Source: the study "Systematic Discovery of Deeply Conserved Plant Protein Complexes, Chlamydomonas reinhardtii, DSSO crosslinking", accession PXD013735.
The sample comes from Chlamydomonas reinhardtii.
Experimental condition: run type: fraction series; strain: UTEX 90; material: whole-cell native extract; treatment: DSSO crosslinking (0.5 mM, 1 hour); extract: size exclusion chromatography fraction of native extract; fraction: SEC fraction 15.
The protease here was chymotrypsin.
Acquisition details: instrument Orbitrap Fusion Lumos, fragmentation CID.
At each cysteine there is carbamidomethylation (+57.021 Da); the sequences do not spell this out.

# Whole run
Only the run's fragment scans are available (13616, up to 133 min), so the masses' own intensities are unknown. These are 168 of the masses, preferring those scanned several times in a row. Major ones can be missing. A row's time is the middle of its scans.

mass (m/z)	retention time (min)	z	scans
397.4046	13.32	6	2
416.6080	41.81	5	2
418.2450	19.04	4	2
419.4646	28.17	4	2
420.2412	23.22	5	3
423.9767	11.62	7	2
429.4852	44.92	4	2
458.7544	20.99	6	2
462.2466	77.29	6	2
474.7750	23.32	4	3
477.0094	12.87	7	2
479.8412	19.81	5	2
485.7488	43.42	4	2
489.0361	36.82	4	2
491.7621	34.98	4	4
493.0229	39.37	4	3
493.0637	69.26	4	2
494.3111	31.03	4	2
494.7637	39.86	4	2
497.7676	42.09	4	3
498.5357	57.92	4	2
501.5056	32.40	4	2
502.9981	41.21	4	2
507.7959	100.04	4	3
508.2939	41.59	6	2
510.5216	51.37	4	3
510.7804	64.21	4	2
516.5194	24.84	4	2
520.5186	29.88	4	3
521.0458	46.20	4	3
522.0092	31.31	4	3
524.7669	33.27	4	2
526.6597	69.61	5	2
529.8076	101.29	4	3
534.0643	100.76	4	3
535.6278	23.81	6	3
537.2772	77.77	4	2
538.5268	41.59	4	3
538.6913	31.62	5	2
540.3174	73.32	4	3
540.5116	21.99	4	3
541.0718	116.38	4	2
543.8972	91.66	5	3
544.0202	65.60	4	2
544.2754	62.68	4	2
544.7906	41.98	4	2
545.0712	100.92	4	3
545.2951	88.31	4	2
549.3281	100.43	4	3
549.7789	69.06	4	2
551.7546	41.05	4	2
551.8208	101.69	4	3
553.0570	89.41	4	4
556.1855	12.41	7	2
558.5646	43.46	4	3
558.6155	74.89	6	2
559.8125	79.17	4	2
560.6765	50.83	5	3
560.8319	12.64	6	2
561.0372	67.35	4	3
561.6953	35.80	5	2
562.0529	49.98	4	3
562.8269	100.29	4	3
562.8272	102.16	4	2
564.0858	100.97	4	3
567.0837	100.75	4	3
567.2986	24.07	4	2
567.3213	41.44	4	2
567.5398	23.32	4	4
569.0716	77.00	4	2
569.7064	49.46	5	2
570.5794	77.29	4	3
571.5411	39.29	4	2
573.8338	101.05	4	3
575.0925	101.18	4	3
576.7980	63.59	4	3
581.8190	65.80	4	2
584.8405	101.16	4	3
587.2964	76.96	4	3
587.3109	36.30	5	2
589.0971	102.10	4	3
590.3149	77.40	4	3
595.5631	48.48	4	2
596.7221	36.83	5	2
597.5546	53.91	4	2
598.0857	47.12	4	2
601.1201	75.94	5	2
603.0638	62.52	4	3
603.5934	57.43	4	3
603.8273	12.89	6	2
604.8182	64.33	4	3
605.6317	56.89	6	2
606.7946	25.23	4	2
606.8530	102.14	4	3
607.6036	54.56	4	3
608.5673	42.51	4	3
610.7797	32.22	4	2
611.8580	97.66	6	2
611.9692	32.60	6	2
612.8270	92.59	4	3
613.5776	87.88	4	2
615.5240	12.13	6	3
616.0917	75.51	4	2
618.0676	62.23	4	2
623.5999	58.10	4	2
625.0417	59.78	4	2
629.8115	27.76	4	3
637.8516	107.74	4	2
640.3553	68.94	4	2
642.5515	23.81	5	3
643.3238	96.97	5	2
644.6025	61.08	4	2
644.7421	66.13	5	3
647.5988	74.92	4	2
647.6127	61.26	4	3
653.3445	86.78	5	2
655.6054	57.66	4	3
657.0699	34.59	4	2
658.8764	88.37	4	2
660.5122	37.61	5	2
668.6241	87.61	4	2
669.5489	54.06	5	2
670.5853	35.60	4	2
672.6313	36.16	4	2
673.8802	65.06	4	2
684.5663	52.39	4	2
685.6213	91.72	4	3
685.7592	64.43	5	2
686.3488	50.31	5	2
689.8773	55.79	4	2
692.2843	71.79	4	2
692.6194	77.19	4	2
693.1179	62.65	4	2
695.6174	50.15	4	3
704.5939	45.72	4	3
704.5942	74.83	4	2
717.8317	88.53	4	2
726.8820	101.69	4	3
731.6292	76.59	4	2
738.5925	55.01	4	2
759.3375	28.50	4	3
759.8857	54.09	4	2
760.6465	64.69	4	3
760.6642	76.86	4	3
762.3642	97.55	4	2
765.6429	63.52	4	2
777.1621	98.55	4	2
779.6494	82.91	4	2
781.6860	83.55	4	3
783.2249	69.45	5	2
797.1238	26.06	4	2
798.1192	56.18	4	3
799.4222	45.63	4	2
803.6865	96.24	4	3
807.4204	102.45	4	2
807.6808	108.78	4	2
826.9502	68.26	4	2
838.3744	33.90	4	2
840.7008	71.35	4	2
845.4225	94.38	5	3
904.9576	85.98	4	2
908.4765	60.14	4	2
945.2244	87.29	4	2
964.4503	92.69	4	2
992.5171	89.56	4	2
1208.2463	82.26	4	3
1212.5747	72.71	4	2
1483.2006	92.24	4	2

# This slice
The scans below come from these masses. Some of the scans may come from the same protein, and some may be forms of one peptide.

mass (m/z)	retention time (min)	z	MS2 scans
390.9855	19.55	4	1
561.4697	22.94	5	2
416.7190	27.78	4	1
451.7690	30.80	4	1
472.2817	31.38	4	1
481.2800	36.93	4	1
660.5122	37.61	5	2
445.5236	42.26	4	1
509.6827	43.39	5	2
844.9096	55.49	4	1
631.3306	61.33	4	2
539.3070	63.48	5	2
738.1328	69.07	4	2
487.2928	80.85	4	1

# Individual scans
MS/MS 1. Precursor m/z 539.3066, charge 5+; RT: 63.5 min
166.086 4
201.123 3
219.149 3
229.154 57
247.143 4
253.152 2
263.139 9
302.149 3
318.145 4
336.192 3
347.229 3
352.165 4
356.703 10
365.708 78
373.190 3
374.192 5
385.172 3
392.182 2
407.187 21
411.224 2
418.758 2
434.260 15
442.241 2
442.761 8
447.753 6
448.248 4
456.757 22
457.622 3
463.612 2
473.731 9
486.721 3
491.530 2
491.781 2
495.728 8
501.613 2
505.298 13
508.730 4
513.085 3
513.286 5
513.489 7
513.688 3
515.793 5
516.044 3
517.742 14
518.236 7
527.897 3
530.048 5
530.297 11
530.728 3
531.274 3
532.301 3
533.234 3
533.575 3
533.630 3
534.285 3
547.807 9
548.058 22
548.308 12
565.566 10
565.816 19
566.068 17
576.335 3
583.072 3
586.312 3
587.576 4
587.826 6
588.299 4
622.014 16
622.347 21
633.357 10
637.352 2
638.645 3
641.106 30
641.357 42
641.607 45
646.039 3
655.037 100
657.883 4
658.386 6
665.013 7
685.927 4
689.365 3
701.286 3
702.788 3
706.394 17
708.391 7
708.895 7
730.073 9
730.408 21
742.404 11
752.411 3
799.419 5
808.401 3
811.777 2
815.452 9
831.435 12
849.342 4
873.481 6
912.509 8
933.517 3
Proposed sequence: LIDIRAIREKEASGVPDVPGAASSKL (confidence 90%)
From: Calcium sensing receptor (CaS, Q75T33)
What each peak is:
y_5++ 253.15
y_3 347.23
y_8-H2O++ 356.70
y_8++ 365.71
internal VPDV 411.22
y_4 434.26
y_5 505.30
y_6 576.34
b_17+++ 622.01
b_17+++ isotope 622.35
y_7 633.36
b_18+++ 655.04
b_20+++ 706.39
b_21+++ 730.07
y_8 730.41
b_24+++ 811.78

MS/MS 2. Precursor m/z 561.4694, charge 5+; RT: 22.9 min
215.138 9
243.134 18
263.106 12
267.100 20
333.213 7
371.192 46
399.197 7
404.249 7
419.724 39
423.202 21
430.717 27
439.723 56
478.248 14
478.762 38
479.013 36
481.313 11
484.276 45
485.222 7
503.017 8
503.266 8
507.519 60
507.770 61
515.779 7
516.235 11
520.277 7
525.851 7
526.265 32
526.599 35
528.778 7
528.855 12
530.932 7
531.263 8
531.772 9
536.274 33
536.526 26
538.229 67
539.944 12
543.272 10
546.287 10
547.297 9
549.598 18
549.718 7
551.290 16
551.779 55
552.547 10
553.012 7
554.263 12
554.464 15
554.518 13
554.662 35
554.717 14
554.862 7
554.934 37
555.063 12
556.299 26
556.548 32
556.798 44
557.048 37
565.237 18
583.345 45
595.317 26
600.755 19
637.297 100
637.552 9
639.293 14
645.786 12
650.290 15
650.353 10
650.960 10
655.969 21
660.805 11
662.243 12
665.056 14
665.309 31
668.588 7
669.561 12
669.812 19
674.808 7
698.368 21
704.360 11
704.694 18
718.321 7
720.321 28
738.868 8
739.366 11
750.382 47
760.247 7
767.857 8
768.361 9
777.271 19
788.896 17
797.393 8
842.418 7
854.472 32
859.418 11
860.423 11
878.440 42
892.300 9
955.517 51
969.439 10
Proposed sequence: KECEDDDKKKFQDLADKDKERY (confidence 60%)
From: HMG box domain-containing protein (CHLRE_11g480950v5, A0A2K3D8P5), if the peptide is right
What each peak is:
y_6++ 419.72
y_4 595.32
b_16+++ 655.97
b_5 662.24
b_6-NH3 760.25
b_6 777.27
b_7 892.30

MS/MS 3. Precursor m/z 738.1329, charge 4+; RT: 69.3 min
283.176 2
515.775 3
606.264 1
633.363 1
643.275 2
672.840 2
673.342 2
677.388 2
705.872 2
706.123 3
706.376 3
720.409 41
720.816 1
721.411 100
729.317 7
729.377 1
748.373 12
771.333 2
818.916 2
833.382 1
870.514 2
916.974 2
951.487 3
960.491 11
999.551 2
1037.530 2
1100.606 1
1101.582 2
Proposed sequence: EQGLRTRFPQFEFPVSPGKPGQRSGF (confidence 60%)
From: Phosphoglycerate mutase (CHLRE_06g293150v5, A0A2K3DQE1), if the peptide is right
What each peak is:
y_10++ 515.78
y_25++++ 705.87
y_25++++ isotope 706.12
y_25++++ 2nd isotope 706.38
y_7 748.37
b_13++ 818.92
b_15++ 916.97
b_16-H2O++ 951.49
b_16++ 960.49
b_18++ 1037.53
b_19++ 1101.58

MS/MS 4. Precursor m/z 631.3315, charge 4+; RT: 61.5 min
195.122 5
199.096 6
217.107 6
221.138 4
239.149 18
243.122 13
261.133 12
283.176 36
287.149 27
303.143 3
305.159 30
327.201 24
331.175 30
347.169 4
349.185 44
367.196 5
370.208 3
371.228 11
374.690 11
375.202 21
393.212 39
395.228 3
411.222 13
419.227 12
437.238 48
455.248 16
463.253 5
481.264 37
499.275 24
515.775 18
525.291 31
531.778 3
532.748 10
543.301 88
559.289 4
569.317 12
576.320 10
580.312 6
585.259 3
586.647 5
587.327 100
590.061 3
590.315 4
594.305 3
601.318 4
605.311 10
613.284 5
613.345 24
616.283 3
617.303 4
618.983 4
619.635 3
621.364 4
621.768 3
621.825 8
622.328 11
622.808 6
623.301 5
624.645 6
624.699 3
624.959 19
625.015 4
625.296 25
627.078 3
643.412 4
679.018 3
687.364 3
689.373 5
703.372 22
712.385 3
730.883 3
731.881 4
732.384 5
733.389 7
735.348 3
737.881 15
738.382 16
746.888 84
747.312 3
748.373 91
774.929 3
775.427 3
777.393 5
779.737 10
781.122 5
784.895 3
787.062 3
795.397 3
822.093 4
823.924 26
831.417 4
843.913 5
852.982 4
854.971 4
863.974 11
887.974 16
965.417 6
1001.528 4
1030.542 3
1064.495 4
Proposed sequence: RTRFPQFEFPVSPGKPGQRSGF (confidence 90%)
From: Phosphoglycerate mutase (CHLRE_06g293150v5, A0A2K3DQE1)
What each peak is:
internal PGK 283.18
internal SPGK 370.21
y_7++ 374.69
y_10++ 515.78
b_8++ 531.78
y_11++ 559.29
y_5 594.31
b_9++ 605.31
p-NH3++++ 627.08
b_11++ 703.37
y_14++ 730.88
b_12-H2O++ 737.88
b_12-H2O++ isotope 738.38
b_12++ 746.89
y_7 748.37
b_14++ 823.92
b_15++ 887.97
y_10 1030.54

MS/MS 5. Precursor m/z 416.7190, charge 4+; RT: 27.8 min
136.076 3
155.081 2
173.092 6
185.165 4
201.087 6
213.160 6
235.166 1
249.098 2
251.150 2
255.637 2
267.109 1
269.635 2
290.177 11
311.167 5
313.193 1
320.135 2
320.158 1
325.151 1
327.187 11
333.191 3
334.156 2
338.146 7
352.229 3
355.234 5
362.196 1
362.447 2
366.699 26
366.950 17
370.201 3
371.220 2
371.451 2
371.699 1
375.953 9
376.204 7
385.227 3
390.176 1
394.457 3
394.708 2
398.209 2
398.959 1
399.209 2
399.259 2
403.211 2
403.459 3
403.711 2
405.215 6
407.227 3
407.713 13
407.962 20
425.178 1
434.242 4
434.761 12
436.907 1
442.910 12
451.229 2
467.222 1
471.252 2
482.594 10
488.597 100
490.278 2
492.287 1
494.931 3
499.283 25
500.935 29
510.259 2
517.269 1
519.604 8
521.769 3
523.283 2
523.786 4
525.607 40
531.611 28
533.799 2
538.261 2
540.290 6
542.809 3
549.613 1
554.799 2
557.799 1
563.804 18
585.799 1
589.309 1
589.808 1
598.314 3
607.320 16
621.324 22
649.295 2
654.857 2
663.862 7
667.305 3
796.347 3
Proposed sequence: AEHLSEEVKRRFY (confidence 99%)
From: Uncharacterized protein (CHLRE_10g417700v5, A8ID84)
What each peak is:
imm. Y 136.08
a_2 173.09
b_2 201.09
internal EH-H2O 249.10
internal HL 251.15
internal EH 267.11
b_5++ 269.64
y_6+++ 290.18
b_3-H2O 320.14
b_6-H2O++ 325.15
y_7+++ 333.19
b_6++ 334.16
b_3 338.15
y_11++++ 366.70
y_11++++ isotope 366.95
y_8+++ 376.20
y_5++ 385.23
y_12++++ 398.96
y_12++++ isotope 399.21
y_9+++ 405.22
y_6++ 434.76
y_10+++ 442.91
b_4 451.23
internal EHLS 467.22
y_11+++ 488.60
y_7-H2O++ 490.28
b_12+++ 494.93
y_7++ 499.28
y_12+++ 531.61
b_5 538.26
y_8-H2O++ 554.80
y_8++ 563.80
y_9-H2O++ 598.31
y_9++ 607.32
b_6-H2O 649.30
y_10-H2O++ 654.86
y_10++ 663.86
b_6 667.31
b_7 796.35

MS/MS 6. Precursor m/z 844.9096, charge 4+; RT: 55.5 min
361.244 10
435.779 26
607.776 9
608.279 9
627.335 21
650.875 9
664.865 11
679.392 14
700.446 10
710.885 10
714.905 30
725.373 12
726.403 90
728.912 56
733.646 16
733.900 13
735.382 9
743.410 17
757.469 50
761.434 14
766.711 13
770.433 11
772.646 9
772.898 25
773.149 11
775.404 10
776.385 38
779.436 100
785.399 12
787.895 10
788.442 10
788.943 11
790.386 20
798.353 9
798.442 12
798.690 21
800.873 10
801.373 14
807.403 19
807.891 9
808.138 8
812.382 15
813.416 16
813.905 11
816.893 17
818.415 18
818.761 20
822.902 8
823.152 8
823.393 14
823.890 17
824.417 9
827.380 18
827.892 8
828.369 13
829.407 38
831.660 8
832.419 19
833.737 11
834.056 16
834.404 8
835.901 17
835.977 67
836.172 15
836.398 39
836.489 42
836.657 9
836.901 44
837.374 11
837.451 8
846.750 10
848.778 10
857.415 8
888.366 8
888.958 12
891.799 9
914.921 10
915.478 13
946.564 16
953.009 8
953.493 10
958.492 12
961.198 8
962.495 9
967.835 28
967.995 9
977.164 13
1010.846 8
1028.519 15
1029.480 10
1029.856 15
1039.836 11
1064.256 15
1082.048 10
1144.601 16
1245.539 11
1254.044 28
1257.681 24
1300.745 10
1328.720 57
Proposed sequence: CEGEPIKREDEEKLDEVGYDDIGGVRKQL (confidence 90%)
From: Uncharacterized protein (CHLRE_06g269950v5, A8HW56)
What each peak is:
y_8++ 435.78
b_10++ 607.78
b_10++ isotope 608.28
y_6 700.45
y_7 757.47
y_27++++ 772.65
y_27++++ isotope 772.90
y_27++++ 2nd isotope 773.15
b_13++ 800.87
b_13++ isotope 801.37
y_15++ 832.42
b_14++ 857.42
y_16++ 888.96
b_15++ 914.92
y_17++ 953.01
y_25+++ 967.84
y_26+++ 1010.85
y_27+++ 1029.86
b_27+++ 1039.84
y_19++ 1082.05
b_21-NH3++ 1245.54
b_21++ 1254.04

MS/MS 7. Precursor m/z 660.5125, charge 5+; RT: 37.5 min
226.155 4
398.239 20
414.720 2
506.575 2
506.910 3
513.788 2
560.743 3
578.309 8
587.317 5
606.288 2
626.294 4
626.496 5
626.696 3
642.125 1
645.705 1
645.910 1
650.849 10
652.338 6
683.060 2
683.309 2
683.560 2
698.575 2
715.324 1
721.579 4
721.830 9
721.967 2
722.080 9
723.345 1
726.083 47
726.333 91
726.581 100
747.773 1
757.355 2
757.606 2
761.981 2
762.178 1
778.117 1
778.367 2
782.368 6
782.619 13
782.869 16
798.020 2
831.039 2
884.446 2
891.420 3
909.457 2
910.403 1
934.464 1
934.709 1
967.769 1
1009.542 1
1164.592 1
Proposed sequence: TATHVEENVRETLGEDTCDARRSASDPKPG (confidence 60%)
From: Phosphoglycerate mutase (CHLRE_06g293150v5, A0A2K3DQE1), if the peptide is right
What each peak is:
y_4 398.24
y_14+++ 506.58
y_14+++ isotope 506.91
b_16++ 891.42
b_26+++ 967.77

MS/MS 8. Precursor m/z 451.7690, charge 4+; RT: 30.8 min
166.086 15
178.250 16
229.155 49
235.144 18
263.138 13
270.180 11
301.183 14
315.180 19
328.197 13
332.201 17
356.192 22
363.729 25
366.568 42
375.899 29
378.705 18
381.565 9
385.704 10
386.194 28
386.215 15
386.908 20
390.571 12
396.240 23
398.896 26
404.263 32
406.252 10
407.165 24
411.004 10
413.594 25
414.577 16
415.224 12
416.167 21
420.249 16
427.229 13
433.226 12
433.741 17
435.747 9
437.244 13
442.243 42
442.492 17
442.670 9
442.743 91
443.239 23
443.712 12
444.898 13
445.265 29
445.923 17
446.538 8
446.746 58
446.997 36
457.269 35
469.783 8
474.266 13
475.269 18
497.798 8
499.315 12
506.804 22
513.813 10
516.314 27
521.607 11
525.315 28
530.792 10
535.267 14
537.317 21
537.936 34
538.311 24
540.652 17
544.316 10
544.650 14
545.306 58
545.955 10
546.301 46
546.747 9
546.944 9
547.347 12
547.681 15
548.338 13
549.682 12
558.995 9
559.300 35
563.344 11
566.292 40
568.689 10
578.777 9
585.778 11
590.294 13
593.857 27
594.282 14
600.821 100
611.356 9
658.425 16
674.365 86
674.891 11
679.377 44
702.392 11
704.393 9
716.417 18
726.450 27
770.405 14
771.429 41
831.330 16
Proposed sequence: RRINSGTKVILLDRY (confidence 90%)
From: Calcium sensing receptor (CaS, Q75T33)
What each peak is:
b_10+++ 375.90
b_11+++ 413.59
b_8++ 457.27
b_9-H2O++ 497.80
b_9++ 506.80
b_10++ 563.34
y_4 566.29
y_5 679.38

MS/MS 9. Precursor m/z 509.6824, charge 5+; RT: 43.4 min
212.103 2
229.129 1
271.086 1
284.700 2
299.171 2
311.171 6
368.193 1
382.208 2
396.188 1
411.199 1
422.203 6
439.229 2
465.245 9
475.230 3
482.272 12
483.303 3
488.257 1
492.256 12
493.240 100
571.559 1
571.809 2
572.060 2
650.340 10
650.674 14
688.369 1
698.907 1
Proposed sequence: VRQVISGVDLM(+15.99)RHPKYNKGLAF (confidence 50%)
From: Uncharacterized protein (CHLRE_06g251400v5, A8HYN3), if the peptide is right
What each peak is:
b_4 483.30
y_17+++ 650.34
y_17+++ isotope 650.67

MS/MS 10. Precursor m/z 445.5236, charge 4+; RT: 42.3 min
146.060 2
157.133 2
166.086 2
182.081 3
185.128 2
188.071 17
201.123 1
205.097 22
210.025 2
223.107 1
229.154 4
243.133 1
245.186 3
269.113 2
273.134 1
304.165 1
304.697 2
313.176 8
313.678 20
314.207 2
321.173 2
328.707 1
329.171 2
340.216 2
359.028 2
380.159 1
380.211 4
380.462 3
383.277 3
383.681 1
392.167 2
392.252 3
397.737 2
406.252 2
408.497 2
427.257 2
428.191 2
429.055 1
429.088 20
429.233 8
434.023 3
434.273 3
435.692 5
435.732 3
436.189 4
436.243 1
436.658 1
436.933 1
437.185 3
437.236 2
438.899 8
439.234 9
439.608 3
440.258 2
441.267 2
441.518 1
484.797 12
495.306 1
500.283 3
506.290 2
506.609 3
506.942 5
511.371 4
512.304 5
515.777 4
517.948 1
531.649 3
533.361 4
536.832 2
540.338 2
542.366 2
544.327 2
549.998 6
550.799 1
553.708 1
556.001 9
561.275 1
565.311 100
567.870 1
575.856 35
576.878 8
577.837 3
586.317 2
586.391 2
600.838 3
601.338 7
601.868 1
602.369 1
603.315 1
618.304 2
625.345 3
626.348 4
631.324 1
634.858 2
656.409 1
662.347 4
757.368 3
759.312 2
Proposed sequence: RILKNWPERNVKLL (confidence 90%)
From: Uncharacterized protein (CHLRE_06g251400v5, A8HYN3)
What each peak is:
y_2 245.19
b_5-NH3++ 304.70
b_3 383.28
b_6-NH3++ 397.74
b_6++ 406.25
p-NH3++++ 441.27
p-NH3++++ isotope 441.52
y_8++ 484.80
b_4 511.37
b_12+++ 512.30
b_13+++ 550.00
y_9++ 577.84
y_5 586.39
y_10-NH3++ 626.35
y_10++ 634.86

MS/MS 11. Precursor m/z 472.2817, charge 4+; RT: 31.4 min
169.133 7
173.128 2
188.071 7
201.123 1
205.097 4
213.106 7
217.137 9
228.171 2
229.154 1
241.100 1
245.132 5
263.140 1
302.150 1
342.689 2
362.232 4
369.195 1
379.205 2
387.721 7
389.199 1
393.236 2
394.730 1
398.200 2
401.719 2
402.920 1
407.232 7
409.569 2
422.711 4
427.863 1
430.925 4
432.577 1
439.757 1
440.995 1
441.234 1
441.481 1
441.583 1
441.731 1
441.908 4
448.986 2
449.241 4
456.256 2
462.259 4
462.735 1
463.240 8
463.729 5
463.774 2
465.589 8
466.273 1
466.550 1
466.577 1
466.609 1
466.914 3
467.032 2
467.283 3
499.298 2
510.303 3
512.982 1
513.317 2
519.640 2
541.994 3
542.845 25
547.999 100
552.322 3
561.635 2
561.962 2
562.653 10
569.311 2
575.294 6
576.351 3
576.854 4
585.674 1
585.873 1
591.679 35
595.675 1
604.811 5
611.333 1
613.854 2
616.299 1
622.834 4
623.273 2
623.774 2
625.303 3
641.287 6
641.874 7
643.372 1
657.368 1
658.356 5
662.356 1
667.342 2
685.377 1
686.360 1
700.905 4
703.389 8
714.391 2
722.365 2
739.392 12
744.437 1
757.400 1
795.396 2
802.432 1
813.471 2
Proposed sequence: LMIKGCVPGTKKRAITL (confidence 90%)
From: Uncharacterized protein (CHLRE_10g417700v5, A8ID84)
What each peak is:
a_2 217.14
b_2 245.13
y_10+++ 362.23
b_7++ 401.72
b_8-NH3++ 441.73
y_14+++ 510.30
y_10++ 542.85
y_15+++ 548.00
b_16+++ 585.67
y_16+++ 591.68
y_13++ 700.91
b_7 802.43

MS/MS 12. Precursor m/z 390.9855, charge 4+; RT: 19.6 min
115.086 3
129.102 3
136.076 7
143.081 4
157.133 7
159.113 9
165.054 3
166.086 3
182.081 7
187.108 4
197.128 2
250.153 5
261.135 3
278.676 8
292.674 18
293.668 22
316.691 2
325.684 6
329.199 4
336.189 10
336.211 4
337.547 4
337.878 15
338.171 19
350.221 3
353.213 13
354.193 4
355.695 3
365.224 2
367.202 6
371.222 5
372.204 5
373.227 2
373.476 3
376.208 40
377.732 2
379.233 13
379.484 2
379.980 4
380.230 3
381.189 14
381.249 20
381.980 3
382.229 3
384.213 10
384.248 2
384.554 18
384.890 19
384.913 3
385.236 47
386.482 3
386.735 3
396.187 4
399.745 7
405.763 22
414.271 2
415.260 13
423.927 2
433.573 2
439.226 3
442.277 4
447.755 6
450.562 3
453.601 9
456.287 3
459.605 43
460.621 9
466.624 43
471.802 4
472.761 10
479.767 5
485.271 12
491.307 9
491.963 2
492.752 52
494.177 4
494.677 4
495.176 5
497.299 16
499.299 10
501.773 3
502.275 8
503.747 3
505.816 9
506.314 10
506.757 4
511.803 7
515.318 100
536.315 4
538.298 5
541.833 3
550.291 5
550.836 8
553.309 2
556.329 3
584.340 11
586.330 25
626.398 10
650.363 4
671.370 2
Proposed sequence: ALKRILDTPSRKY (confidence 99%)
From: Cyanobacterial-type MPBQ/MSBQ methyltransferase (CHLRE_14g624350v5, Q6WEE4)
What each peak is:
imm. Y 136.08
a_2 157.13
y_1 182.08
y_5++ 325.68
y_6-H2O++ 367.20
y_12++++ 373.23
y_12++++ isotope 373.48
y_6++ 376.21
p-H2O++++ 386.48
p-H2O++++ isotope 386.74
b_7++ 405.76
b_8++ 456.29
y_11+++ 459.61
b_12+++ 460.62
y_12+++ 497.30
y_9-NH3++ 538.30
y_4 553.31
y_5 650.36

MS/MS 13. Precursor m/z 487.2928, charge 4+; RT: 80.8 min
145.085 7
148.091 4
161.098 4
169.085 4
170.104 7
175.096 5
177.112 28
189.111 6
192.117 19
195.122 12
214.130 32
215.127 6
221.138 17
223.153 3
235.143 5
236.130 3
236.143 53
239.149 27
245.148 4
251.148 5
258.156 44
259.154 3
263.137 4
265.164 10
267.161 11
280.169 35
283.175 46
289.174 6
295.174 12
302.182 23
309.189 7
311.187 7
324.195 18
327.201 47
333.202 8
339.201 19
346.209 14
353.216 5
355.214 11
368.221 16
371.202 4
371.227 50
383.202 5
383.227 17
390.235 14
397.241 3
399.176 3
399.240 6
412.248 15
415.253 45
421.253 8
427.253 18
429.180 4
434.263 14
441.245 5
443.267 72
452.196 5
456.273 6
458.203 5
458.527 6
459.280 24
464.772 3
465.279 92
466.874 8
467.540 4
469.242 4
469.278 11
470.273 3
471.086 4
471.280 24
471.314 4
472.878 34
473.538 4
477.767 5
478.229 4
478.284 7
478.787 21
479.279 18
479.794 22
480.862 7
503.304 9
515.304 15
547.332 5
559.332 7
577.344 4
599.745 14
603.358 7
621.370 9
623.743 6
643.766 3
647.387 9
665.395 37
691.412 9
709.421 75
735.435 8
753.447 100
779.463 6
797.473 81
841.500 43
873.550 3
Proposed sequence: LTPAPPAGVLRTPLPVTVF (confidence 80%)
From: Fibrocystin-L (CHLRE_07g340450v5, A0A2K3DKH4), if the peptide is right
What each peak is:
b_4 383.23
y_9++ 515.30
b_17++ 841.50

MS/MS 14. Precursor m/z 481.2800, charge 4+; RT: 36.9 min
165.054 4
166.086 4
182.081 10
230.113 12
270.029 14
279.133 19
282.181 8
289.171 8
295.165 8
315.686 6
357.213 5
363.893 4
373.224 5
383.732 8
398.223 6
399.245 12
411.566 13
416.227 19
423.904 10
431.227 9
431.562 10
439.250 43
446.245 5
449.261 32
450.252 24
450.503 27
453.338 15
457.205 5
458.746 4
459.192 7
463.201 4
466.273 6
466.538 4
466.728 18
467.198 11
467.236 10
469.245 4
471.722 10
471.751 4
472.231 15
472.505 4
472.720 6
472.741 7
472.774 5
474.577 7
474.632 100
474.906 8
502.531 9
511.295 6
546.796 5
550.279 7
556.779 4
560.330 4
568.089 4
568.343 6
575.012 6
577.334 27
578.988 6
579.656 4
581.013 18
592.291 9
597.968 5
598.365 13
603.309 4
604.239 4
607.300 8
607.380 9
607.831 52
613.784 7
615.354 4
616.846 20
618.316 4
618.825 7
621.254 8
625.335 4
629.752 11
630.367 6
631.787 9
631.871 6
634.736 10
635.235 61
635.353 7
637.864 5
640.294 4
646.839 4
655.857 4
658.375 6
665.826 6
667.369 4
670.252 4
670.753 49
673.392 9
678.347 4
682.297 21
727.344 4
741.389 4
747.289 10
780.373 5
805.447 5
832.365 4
Proposed sequence: no confident match

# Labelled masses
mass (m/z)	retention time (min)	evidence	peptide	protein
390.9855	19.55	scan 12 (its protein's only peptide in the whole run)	ALKRILDTPSRKY	Cyanobacterial-type MPBQ/MSBQ methyltransferase (Q6WEE4) (rests on one peptide)
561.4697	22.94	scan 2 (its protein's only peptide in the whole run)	KECEDDDKKKFQDLADKDKERY (uncertain)	HMG box domain-containing protein (A0A2K3D8P5), if the peptide is right (rests on one peptide)
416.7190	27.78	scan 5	AEHLSEEVKRRFY	Uncharacterized protein (A8ID84)
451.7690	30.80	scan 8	RRINSGTKVILLDRY	CaS
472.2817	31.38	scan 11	LMIKGCVPGTKKRAITL	Uncharacterized protein (A8ID84)
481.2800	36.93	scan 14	unknown	-
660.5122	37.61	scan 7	TATHVEENVRETLGEDTCDARRSASDPKPG (uncertain)	Phosphoglycerate mutase (A0A2K3DQE1), if the peptide is right
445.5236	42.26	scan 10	RILKNWPERNVKLL	Uncharacterized protein (A8HYN3)
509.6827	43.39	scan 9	VRQVISGVDLM(+15.99)RHPKYNKGLAF (uncertain)	Uncharacterized protein (A8HYN3), if the peptide is right
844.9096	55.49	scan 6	CEGEPIKREDEEKLDEVGYDDIGGVRKQL	Uncharacterized protein (A8HW56)
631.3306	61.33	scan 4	RTRFPQFEFPVSPGKPGQRSGF	Phosphoglycerate mutase (A0A2K3DQE1)
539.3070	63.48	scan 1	LIDIRAIREKEASGVPDVPGAASSKL	CaS
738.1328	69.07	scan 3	EQGLRTRFPQFEFPVSPGKPGQRSGF (uncertain)	Phosphoglycerate mutase (A0A2K3DQE1), if the peptide is right
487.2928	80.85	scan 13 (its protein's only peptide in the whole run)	LTPAPPAGVLRTPLPVTVF (uncertain)	Fibrocystin-L (A0A2K3DKH4), if the peptide is right (rests on one peptide)

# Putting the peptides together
- Scans 1 and 8: 2 peptides of Calcium sensing receptor (CaS, Q75T33). These scans cover residues 233-258 and 294-308 of its 378 residues.
- Scans 5 and 11: 2 peptides of Uncharacterized protein (CHLRE_10g417700v5, A8ID84). These scans cover residues 107-119 and 323-339 of its 386 residues.